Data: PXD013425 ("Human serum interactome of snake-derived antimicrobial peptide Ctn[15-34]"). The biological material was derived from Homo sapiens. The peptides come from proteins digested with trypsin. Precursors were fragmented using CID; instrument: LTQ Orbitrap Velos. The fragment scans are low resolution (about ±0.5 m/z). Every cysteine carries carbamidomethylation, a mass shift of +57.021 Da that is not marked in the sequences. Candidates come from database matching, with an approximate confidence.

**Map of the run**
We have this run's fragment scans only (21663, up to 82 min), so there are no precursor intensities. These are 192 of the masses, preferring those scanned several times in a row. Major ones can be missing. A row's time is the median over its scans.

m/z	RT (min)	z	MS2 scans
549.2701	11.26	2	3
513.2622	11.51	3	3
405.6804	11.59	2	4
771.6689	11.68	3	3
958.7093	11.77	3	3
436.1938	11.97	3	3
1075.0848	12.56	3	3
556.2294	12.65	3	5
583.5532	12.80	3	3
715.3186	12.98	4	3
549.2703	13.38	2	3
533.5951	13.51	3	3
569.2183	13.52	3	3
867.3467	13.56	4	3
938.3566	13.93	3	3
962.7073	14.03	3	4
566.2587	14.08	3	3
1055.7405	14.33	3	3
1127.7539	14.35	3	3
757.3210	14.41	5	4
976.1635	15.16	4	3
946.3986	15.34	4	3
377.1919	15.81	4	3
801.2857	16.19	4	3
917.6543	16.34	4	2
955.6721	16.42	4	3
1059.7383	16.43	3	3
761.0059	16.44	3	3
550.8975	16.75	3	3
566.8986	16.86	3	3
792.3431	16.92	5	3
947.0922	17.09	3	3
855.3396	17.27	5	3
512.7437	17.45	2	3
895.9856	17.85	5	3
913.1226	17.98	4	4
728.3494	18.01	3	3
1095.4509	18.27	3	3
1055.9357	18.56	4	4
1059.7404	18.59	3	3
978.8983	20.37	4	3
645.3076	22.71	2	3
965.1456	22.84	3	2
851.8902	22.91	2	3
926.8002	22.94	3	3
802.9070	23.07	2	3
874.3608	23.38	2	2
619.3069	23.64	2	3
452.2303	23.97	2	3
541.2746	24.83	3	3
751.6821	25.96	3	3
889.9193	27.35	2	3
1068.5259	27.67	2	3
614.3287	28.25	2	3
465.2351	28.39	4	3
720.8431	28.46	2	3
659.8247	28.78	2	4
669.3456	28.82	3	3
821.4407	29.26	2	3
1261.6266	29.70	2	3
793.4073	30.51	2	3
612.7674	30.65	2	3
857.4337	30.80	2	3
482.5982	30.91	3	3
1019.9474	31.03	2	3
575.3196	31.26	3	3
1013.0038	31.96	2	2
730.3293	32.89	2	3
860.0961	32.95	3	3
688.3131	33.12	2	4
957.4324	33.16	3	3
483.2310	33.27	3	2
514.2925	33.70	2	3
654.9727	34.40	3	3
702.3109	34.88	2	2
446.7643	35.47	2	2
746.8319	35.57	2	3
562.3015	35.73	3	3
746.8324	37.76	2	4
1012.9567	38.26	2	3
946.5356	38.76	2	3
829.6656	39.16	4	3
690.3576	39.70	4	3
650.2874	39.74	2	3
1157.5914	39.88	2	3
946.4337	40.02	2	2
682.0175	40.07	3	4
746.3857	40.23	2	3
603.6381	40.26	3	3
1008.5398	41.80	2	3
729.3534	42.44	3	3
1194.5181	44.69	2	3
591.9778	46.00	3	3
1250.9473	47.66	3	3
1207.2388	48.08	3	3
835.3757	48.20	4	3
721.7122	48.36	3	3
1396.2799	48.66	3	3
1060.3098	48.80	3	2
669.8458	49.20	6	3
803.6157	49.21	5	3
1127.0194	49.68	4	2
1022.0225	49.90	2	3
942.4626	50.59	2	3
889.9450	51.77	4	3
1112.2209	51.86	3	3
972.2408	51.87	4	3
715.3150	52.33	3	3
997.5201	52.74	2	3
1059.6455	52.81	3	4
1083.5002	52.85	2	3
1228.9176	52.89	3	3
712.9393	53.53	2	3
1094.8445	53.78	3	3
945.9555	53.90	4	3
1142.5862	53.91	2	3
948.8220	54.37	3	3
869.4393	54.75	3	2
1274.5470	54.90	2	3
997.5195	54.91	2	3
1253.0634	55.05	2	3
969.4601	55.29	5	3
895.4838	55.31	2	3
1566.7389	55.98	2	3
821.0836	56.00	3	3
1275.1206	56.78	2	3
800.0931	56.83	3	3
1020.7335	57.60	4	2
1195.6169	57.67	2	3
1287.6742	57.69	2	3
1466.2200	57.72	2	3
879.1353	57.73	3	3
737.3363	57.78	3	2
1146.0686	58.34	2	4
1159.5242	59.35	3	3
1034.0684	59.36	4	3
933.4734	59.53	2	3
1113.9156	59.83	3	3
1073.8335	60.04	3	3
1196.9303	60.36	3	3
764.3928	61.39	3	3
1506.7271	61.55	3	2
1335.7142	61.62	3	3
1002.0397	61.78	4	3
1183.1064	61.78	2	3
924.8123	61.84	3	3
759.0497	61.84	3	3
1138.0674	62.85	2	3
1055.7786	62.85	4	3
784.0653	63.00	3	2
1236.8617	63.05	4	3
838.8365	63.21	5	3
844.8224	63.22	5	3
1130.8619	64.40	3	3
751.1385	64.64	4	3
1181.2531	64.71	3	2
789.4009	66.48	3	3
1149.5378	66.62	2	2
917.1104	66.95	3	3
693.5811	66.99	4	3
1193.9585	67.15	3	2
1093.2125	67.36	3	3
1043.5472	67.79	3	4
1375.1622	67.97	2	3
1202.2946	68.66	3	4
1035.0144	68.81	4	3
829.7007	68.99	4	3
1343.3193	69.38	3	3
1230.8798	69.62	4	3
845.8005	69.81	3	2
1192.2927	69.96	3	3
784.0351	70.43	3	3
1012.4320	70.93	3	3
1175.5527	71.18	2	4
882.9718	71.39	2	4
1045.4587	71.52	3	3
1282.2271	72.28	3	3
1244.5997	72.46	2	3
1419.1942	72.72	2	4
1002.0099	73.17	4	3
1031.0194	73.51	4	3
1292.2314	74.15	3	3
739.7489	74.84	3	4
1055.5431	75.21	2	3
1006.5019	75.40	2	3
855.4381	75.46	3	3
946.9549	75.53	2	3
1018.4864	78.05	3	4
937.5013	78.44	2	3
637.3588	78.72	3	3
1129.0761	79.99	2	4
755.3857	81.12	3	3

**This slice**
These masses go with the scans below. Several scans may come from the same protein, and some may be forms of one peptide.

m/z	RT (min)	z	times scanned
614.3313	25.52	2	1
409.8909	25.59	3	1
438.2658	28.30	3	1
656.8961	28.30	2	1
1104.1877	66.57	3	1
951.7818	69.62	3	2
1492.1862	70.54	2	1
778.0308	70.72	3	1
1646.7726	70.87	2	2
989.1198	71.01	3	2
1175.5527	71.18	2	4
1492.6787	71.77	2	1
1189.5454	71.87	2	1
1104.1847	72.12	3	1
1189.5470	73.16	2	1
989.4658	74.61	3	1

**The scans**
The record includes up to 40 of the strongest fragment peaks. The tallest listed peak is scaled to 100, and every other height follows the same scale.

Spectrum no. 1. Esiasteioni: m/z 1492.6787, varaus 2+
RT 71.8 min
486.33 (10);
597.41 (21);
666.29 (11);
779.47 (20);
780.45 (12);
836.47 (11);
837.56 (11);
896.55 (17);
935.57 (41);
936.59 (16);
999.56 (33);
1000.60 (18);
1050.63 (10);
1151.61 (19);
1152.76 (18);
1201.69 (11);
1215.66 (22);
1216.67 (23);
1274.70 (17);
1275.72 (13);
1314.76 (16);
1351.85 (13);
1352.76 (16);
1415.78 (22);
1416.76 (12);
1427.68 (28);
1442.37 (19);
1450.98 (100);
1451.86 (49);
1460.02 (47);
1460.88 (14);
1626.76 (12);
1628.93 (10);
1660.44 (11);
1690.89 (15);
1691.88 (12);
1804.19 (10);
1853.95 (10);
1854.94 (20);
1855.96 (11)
ID: EPCVESLVSQYFQ(deam)TVTDYGKDLM(ox)EK via the M+1 peak
Estimated probability: 0.55
Could also be: EPCVESLVSQ(deam)YFQTVTDYGKDLM(ox)EK via the M+1 peak (0.30)
Protein: Apolipoprotein A-II (APOA2, P02652)
Peak identities under the best match: 486.33 is b4; 597.41 is b5-H2O; 779.47 is y6; 780.45 is y6 M+1; 836.47 is y7; 896.55 is b8-H2O; 999.56 is y8; 1000.60 is y8 M+1; 1215.66 is y10; 1274.70 is b11-H2O; 1314.76 is y11; 1415.78 is y12; 1416.76 is y12 M+1; 1427.68 is y24^2+; 1691.88 is y14; 1854.94 is y15; 1855.96 is y15 M+1

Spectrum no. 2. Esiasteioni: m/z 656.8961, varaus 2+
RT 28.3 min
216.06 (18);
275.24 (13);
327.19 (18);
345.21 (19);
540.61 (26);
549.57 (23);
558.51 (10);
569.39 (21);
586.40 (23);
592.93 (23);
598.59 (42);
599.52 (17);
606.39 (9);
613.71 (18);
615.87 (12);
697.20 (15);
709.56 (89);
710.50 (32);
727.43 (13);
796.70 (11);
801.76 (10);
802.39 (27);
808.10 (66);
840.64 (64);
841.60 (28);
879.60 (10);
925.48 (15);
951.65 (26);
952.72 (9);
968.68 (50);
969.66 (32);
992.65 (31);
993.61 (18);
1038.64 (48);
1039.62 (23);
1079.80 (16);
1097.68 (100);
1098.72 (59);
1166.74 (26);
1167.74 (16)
ID: SKEQLT(fo)PLIKK
Estimated probability: 0.90
Protein: Apolipoprotein A-II (APOA2, P02652)
Peak identities: 216.06 is b2; 275.24 is y2; 327.19 is b3-H2O; 345.21 is b3; 549.57 is y9^2+; 569.39 is b5-NH3; 586.40 is b5; 598.59 is y5; 599.52 is y5 M+1; 613.71 is y10^2+; 727.43 is y6; 840.64 is y7; 841.60 is y7 M+1; 925.48 is b8; 951.65 is y8-NH3; 952.72 is y8-NH3 M+1; 968.68 is y8; 969.66 is y8 M+1; 1038.64 is b9; 1039.62 is b9 M+1; 1079.80 is y9-H2O; 1097.68 is y9; 1098.72 is y9 M+1; 1166.74 is b10; 1167.74 is b10 M+1

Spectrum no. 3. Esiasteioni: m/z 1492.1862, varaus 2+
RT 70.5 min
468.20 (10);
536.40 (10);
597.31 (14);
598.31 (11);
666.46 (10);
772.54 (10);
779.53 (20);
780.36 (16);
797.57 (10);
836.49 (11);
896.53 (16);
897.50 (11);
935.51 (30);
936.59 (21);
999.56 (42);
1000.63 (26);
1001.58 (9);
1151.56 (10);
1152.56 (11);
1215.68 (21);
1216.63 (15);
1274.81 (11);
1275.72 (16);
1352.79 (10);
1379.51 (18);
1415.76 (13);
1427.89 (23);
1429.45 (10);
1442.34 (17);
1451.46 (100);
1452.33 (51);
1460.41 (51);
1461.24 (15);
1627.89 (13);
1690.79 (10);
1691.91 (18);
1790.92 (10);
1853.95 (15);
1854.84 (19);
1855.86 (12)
ID: EPCVESLVSQYFQ(deam)TVTDYGKDLM(ox)EK
Estimated probability: 0.50
Could also be: EPCVESLVSQ(deam)YFQTVTDYGKDLM(ox)EK (0.30); EPCVESLVSQYFQTVTDYGKDLM(ox)EK via the M+1 peak (0.10)
Protein: Apolipoprotein A-II (APOA2, P02652)
Peak identities under the best match: 468.20 is b4-H2O; 536.40 is y4; 597.31 is b5-H2O; 779.53 is y6; 797.57 is b7-H2O; 836.49 is y7; 896.53 is b8-H2O; 897.50 is b8-H2O M+1; 999.56 is y8; 1000.63 is y8 M+1; 1001.58 is b9; 1215.68 is y10; 1216.63 is y10 M+1; 1274.81 is b11-H2O; 1275.72 is b11-NH3; 1379.51 is y23^2+; 1415.76 is y12; 1427.89 is y24^2+; 1691.91 is y14

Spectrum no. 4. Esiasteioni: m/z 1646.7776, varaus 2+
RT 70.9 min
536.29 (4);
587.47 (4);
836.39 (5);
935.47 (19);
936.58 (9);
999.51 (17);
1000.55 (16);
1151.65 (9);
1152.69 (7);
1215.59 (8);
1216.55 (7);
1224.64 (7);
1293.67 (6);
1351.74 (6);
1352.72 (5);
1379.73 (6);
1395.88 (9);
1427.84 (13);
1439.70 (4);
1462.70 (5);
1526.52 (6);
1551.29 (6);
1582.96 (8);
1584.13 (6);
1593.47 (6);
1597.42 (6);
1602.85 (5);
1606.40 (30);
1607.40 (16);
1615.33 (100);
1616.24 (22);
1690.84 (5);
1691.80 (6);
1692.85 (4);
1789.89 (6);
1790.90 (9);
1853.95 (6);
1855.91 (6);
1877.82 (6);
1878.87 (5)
ID: (pyro)-QAKEPCVESLVSQYFQTVTDYGKDLM(ox)EK
Estimated probability: 0.90
Protein: Apolipoprotein A-II (APOA2, P02652)
Peak identities: 536.29 is y4; 836.39 is y7; 999.51 is y8; 1215.59 is y10; 1216.55 is y10 M+1; 1224.64 is b11; 1293.67 is b12-H2O; 1439.70 is b13; 1602.85 is b14; 1690.84 is y14; 1691.80 is y14 M+1; 1853.95 is y15; 1877.82 is b16; 1878.87 is b16 M+1

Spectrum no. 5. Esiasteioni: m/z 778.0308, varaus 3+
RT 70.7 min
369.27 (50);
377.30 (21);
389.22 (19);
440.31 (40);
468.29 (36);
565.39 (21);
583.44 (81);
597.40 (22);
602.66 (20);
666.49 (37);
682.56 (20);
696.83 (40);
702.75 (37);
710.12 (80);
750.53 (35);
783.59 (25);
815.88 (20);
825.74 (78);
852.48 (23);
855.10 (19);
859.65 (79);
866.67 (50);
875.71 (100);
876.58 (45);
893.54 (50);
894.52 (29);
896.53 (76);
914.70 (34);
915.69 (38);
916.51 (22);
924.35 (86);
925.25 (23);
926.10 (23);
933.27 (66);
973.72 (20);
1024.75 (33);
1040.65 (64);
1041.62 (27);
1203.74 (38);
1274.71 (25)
ID: EPCVESLVSQYFQT(-h2o)VTDYGK
Estimated probability: 0.80
Protein: Apolipoprotein A-II (APOA2, P02652), if the peptide is right
Peak identities: 369.27 is b3-H2O; 468.29 is b4-H2O; 565.39 is b10^2+ or y5-H2O; 583.44 is y5; 597.40 is b5-H2O; 602.66 is y10^2+; 666.49 is y11^2+; 682.56 is y6; 710.12 is y12^2+; 815.88 is y14^2+; 859.65 is y15^2+; 866.67 is b15-H2O^2+; 875.71 is b15^2+; 893.54 is y8; 894.52 is y8 M+1; 896.53 is b8-H2O; 914.70 is b8; 924.35 is y16^2+; 973.72 is y17^2+; 1040.65 is y9; 1041.62 is y9 M+1; 1203.74 is y10; 1274.71 is b11-H2O

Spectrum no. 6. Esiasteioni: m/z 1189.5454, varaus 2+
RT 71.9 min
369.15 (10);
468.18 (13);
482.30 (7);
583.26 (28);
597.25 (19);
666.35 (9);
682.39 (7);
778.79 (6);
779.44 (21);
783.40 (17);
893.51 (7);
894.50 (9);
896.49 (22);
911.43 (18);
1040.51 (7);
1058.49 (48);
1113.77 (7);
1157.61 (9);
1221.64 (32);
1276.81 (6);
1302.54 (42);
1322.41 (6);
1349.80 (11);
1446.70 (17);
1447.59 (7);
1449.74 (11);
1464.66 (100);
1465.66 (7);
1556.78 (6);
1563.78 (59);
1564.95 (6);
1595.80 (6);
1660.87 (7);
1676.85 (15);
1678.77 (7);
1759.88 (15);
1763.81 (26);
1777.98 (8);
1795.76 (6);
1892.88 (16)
ID: EPCVESLVS(fo)QYFQTVTDYGK
Estimated probability: 0.90
Protein: Apolipoprotein A-II (APOA2, P02652)
Peak identities: 369.15 is b3-H2O; 468.18 is b4-H2O; 482.30 is y4; 583.26 is y5; 597.25 is b5-H2O; 666.35 is y11-H2O^2+; 682.39 is y6; 783.40 is y7; 893.51 is y8-H2O; 894.50 is y8-NH3; 896.49 is b8-H2O; 911.43 is y8; 1040.51 is y9-H2O; 1058.49 is y9; 1157.61 is b10; 1221.64 is y10; 1302.54 is b11-H2O; 1349.80 is y11; 1446.70 is y12-H2O; 1449.74 is b12-H2O; 1464.66 is y12; 1465.66 is y12 M+1; 1563.78 is y13; 1564.95 is y13 M+1; 1595.80 is b13; 1676.85 is y14; 1678.77 is b14-H2O; 1763.81 is y15; 1777.98 is b15-H2O; 1795.76 is b15; 1892.88 is y16

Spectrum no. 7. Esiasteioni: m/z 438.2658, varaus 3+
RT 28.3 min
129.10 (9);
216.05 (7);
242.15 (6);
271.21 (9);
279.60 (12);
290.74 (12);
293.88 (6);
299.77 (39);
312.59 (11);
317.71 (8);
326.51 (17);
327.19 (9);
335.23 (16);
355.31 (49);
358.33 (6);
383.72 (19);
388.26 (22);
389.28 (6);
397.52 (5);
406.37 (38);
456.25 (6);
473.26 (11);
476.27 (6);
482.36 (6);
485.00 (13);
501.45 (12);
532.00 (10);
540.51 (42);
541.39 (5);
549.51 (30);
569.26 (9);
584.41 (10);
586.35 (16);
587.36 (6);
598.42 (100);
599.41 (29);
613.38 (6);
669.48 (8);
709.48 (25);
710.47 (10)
Same neutral mass as scan 2, at another charge and at about the same time. The peaks in common include scan 2's b2, b5, y5, y9^2+ and y10^2+.
ID: SKEQLT(fo)PLIKK
Estimated probability: 0.90
Protein: Apolipoprotein A-II (APOA2, P02652)
Peak identities: 129.10 is y1-H2O; 216.05 is b2; 293.88 is b5^2+; 299.77 is y5^2+; 327.19 is b3-H2O; 355.31 is y6-H2O^2+; 358.33 is b6^2+; 388.26 is y3; 389.28 is y3 M+1; 456.25 is b4-NH3; 473.26 is b4; 485.00 is y8^2+; 501.45 is y4; 540.51 is y9-H2O^2+; 549.51 is y9^2+; 586.35 is b5; 587.36 is b5 M+1; 598.42 is y5; 599.41 is y5 M+1; 613.38 is y10^2+; 709.48 is y6-H2O; 710.47 is y6-H2O M+1

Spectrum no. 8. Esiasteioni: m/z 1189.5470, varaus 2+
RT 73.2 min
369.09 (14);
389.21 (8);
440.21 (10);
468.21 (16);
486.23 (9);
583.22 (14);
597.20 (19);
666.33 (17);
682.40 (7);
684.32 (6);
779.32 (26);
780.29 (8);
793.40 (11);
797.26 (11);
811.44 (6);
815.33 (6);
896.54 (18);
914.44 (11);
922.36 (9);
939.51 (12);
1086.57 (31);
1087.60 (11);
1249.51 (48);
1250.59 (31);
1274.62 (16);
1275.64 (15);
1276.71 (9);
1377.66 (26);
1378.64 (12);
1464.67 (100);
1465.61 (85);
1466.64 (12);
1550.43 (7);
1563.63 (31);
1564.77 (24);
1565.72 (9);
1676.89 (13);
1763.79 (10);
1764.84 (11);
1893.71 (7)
The same precursor as scan 6. A modification may sit on another residue here, which would move the fragments between the two sites. Recurring here: that scan's y5, y6, y12, y13, y14 and y15.
ID: EPCVESLVSQYFQT(fo)VTDYGK
Estimated probability: 0.85
Protein: Apolipoprotein A-II (APOA2, P02652)
Peak identities: 369.09 is b3-H2O; 468.21 is b4-H2O; 486.23 is b4; 583.22 is y5; 597.20 is b5-H2O; 682.40 is y6; 684.32 is b6-H2O; 793.40 is y7-H2O; 797.26 is b7-H2O; 811.44 is y7; 815.33 is b7; 896.54 is b8-H2O; 914.44 is b8; 922.36 is y8-NH3; 939.51 is y8; 1086.57 is y9; 1087.60 is y9 M+1; 1249.51 is y10; 1250.59 is y10 M+1; 1274.62 is b11-H2O; 1377.66 is y11; 1378.64 is y11 M+1; 1464.67 is y12; 1465.61 is y12 M+1; 1563.63 is y13; 1564.77 is y13 M+1; 1676.89 is y14; 1763.79 is y15; 1764.84 is y15 M+1

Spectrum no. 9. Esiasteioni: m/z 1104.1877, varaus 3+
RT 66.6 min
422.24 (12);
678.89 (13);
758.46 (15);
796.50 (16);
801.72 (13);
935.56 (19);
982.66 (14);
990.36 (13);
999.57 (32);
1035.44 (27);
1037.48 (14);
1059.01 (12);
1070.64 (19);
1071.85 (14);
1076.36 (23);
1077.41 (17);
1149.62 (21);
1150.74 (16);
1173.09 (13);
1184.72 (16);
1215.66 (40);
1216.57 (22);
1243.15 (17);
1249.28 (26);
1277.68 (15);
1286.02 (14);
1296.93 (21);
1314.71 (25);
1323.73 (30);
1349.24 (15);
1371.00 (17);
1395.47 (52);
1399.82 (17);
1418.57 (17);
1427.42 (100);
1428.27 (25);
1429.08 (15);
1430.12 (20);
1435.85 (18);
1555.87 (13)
ID: Q(deam)AKEPCVESLVSQYFQTVTDYGKDLM(ox)EK
Estimated probability: 0.30
Could also be: QAKEPCVESLVSQYFQ(deam)TVTDYGKDLM(ox)EK (0.25); QAKEPCVESLVSQ(deam)YFQTVTDYGKDLM(ox)EK (0.25); QAKEPCVESLVSQYFQTVTDYGKDLM(ox)EK via the M+1 peak (0.05)
Protein: Apolipoprotein A-II (APOA2, P02652)
Peak identities under the best match: 796.50 is b7-H2O; 982.66 is y16-H2O^2+ or y8-NH3; 999.57 is y8; 1035.44 is y17^2+; 1184.72 is y20^2+; 1215.66 is y10; 1216.57 is y10 M+1; 1249.28 is y21^2+; 1314.71 is y11; 1427.42 is y24^2+; 1435.85 is b25-H2O^2+; 1555.87 is y26^2+

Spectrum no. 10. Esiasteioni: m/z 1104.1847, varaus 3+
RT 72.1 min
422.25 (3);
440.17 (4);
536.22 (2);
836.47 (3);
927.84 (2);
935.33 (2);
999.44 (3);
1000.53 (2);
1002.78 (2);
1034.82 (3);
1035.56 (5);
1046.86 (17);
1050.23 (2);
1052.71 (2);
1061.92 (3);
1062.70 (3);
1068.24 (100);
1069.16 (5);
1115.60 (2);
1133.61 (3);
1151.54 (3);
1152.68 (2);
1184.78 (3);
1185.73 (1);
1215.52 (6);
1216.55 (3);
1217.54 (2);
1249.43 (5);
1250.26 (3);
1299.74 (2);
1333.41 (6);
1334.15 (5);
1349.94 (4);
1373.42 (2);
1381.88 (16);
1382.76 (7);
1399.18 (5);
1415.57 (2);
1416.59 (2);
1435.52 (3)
ID: QAKEPCVESLVSQYFQ(deam)TVTDYGKDLM(ox)EK
Estimated probability: 0.40
Could also be: QAKEPCVESLVSQ(deam)YFQTVTDYGKDLM(ox)EK (0.20); Q(deam)AKEPCVESLVSQYFQTVTDYGKDLM(ox)EK (0.10)
The doubt is over which residue is modified.
Protein: Apolipoprotein A-II (APOA2, P02652), if the peptide is right
Peak identities under the best match: 440.17 is b4-NH3; 836.47 is y7; 999.44 is y8; 1000.53 is y8 M+1; 1035.56 is y17^2+; 1215.52 is y10; 1216.55 is y10 M+1; 1249.43 is y21^2+; 1415.57 is y12; 1416.59 is y12 M+1

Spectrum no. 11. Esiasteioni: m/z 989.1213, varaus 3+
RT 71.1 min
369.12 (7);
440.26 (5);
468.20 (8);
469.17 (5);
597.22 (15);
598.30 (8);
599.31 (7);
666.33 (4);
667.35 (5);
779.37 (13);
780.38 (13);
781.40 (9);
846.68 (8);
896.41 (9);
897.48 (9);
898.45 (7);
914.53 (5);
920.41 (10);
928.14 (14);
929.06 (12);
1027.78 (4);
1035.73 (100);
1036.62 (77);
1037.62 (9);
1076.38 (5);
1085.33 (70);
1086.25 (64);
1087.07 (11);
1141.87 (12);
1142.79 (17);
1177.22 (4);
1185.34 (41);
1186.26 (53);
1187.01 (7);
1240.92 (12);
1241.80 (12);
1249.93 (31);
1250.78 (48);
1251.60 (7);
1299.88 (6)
ID: unassigned

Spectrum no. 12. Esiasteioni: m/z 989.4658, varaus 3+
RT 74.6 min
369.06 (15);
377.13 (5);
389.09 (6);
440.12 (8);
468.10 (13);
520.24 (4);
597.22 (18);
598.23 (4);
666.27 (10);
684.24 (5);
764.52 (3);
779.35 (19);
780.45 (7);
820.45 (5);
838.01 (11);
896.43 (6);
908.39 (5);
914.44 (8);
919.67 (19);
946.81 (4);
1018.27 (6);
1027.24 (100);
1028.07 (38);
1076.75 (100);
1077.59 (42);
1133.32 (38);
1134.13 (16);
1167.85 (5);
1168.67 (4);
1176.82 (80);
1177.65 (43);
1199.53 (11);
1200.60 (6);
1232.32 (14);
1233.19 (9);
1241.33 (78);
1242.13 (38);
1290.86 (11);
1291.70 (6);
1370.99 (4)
ID: EPCVESLVSQYFQTVTDYGKDLMEK
Estimated probability: 0.99
Protein: Apolipoprotein A-II (APOA2, P02652)
Peak identities: 369.06 is b3-H2O; 389.09 is y3-H2O; 468.10 is b4-H2O; 520.24 is y4; 597.22 is b5-H2O; 598.23 is b5-H2O M+1; 684.24 is b6-H2O; 764.52 is y13^2+; 820.45 is y7; 838.01 is y14^2+; 896.43 is b8-H2O; 914.44 is b8; 919.67 is y15^2+; 1027.24 is y17^2+; 1076.75 is y18^2+; 1133.32 is y19^2+; 1176.82 is y20^2+; 1199.53 is y10; 1200.60 is y10 M+1; 1232.32 is y21-H2O^2+; 1241.33 is y21^2+; 1290.86 is y22^2+; 1370.99 is y23^2+

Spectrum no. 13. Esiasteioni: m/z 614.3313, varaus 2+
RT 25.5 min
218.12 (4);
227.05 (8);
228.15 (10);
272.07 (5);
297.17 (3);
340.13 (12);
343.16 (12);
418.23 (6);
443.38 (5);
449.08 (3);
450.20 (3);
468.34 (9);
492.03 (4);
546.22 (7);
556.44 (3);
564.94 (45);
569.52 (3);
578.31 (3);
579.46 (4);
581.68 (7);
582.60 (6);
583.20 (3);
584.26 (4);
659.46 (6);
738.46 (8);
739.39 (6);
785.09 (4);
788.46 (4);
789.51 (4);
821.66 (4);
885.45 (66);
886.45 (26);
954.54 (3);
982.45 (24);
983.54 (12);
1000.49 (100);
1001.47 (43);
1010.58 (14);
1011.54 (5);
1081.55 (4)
ID: VKS(fo)PELQAEAK
Estimated probability: 0.90
Protein: Apolipoprotein A-II (APOA2, P02652)
Peak identities: 218.12 is y2; 228.15 is b2; 343.16 is b3; 418.23 is y4; 443.38 is y8^2+; 546.22 is y5; 564.94 is y10^2+; 659.46 is y6; 788.46 is y7; 885.45 is y8; 886.45 is y8 M+1; 982.45 is y9-H2O; 983.54 is y9-H2O M+1; 1000.49 is y9; 1001.47 is y9 M+1; 1010.58 is b9; 1011.54 is b9 M+1; 1081.55 is b10

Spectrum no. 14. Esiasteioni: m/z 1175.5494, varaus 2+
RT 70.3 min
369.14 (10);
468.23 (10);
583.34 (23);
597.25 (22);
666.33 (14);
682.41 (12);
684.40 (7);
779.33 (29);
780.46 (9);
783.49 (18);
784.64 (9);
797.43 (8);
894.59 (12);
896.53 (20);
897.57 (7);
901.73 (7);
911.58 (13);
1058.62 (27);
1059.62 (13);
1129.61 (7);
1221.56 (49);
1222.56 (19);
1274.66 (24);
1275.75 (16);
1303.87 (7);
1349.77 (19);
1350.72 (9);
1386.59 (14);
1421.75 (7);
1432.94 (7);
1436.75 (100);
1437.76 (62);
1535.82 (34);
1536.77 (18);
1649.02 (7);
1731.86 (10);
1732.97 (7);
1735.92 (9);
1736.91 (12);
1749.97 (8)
Relative to scan 6, this peptide measures about 27.99 Da lighter. Shared peaks include scan 6's y5, y6, y7, y8, y9, y10 and y11. Shifted by that mass: scan 6's b10 to 1129.61, y12 to 1436.75, y13 to 1535.82, y14 to 1649.02, y15 to 1735.92.
ID: EPCVESLVSQYFQTVTDYGK
Estimated probability: 0.99
Protein: Apolipoprotein A-II (APOA2, P02652)
Peak identities: 369.14 is b3-H2O; 468.23 is b4-H2O; 583.34 is y5; 597.25 is b5-H2O; 682.41 is y6; 684.40 is b6-H2O; 783.49 is y7; 784.64 is y7 M+1; 797.43 is b7-H2O; 894.59 is y8-NH3; 896.53 is b8-H2O; 897.57 is b8-H2O M+1; 911.58 is y8; 1058.62 is y9; 1059.62 is y9 M+1; 1129.61 is b10; 1221.56 is y10; 1222.56 is y10 M+1; 1274.66 is b11-H2O; 1275.75 is b11-H2O M+1; 1349.77 is y11; 1350.72 is y11 M+1; 1421.75 is b12-H2O; 1436.75 is y12; 1437.76 is y12 M+1; 1535.82 is y13; 1536.77 is y13 M+1; 1649.02 is y14; 1735.92 is y15; 1749.97 is b15-H2O

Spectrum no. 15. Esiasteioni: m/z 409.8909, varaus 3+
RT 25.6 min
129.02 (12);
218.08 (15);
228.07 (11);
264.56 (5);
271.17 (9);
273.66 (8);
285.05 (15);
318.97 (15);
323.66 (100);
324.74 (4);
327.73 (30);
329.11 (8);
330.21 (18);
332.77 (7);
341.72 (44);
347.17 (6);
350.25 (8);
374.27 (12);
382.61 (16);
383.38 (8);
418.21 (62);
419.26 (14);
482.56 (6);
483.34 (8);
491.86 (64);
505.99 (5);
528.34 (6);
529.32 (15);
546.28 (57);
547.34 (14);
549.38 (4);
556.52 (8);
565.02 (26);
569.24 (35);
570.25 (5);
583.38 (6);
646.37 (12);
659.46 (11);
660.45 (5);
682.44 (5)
Same neutral mass as scan 13, in a different charge state and at about the same time. Shared peaks include scan 13's b2, y2, y4, y5, y6 and y10^2+.
ID: VKS(fo)PELQAEAK
Estimated probability: 0.90
Protein: Apolipoprotein A-II (APOA2, P02652)
Peak identities: 129.02 is y1-H2O; 218.08 is y2; 228.07 is b2; 273.66 is y5^2+; 285.05 is b5^2+; 329.11 is y3-H2O; 330.21 is y6^2+; 332.77 is b6-H2O^2+; 341.72 is b6^2+; 347.17 is y3; 418.21 is y4; 419.26 is y4 M+1; 491.86 is y9-H2O^2+; 505.99 is b9^2+; 528.34 is y5-H2O; 546.28 is y5; 547.34 is y5 M+1; 565.02 is y10^2+; 569.24 is b5; 570.25 is b5 M+1; 659.46 is y6; 660.45 is y6 M+1; 682.44 is b6

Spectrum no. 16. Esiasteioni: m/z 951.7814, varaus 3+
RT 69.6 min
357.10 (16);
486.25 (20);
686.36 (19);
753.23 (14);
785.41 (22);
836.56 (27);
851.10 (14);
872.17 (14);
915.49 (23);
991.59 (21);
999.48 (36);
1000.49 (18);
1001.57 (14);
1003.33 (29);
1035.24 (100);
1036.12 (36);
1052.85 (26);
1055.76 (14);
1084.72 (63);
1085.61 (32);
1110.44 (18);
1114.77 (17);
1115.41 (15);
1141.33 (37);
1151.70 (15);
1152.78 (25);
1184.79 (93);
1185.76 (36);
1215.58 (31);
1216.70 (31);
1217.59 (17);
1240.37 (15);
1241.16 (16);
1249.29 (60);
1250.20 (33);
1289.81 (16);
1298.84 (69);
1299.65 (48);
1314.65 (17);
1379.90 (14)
Compared with scan 4, the neutral mass is about 439.22 Da lighter. Recurring here: that scan's y7, y8 and y10. Shifted by that mass: that scan's b11 to 785.41 (b7 here).
ID: PCVESLVSQYFQTVTDYGKDLM(ox)EK
Estimated probability: 0.99
Protein: Apolipoprotein A-II (APOA2, P02652)
Peak identities: 357.10 is b3; 486.25 is b4; 686.36 is b6; 785.41 is b7; 836.56 is y7; 991.59 is y16^2+; 999.48 is y8; 1035.24 is y17^2+; 1084.72 is y18^2+; 1141.33 is y19^2+; 1184.79 is y20^2+; 1215.58 is y10; 1249.29 is y21^2+; 1289.81 is b22^2+ or y22-H2O^2+; 1298.84 is y22^2+; 1314.65 is y11

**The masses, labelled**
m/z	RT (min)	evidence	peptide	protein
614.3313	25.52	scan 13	VKS(fo)PELQAEAK	APOA2
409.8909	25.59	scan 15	VKS(fo)PELQAEAK	APOA2
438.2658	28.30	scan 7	SKEQLT(fo)PLIKK	APOA2
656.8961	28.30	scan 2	SKEQLT(fo)PLIKK	APOA2
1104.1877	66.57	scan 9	Q(deam)AKEPCVESLVSQYFQTVTDYGKDLM(ox)EK (modification uncertain)	APOA2
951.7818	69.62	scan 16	PCVESLVSQYFQTVTDYGKDLM(ox)EK	APOA2
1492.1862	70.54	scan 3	EPCVESLVSQYFQ(deam)TVTDYGKDLM(ox)EK (modification uncertain)	APOA2
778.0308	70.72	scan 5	EPCVESLVSQYFQT(-h2o)VTDYGK (uncertain)	APOA2, if the peptide is right
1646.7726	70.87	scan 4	(pyro)-QAKEPCVESLVSQYFQTVTDYGKDLM(ox)EK	APOA2
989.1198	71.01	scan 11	unknown	-
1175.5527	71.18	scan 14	EPCVESLVSQYFQTVTDYGK	APOA2
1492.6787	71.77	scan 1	EPCVESLVSQYFQ(deam)TVTDYGKDLM(ox)EK via the M+1 peak (uncertain)	APOA2
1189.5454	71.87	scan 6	EPCVESLVS(fo)QYFQTVTDYGK	APOA2
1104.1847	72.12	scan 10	QAKEPCVESLVSQYFQ(deam)TVTDYGKDLM(ox)EK (only a guess)	APOA2, if the peptide is right
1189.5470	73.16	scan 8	EPCVESLVSQYFQT(fo)VTDYGK	APOA2
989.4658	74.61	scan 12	EPCVESLVSQYFQTVTDYGKDLMEK	APOA2

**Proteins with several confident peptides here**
- Scans 1, 2, 3, 4, 6, 7, 8, 9, 12, 13, 14, 15 and 16: 6 peptides of Apolipoprotein A-II (APOA2, P02652). These scans cover residues 24-62 and 68-78 of its 100 residues. Scans 5 and 10 may belong here too.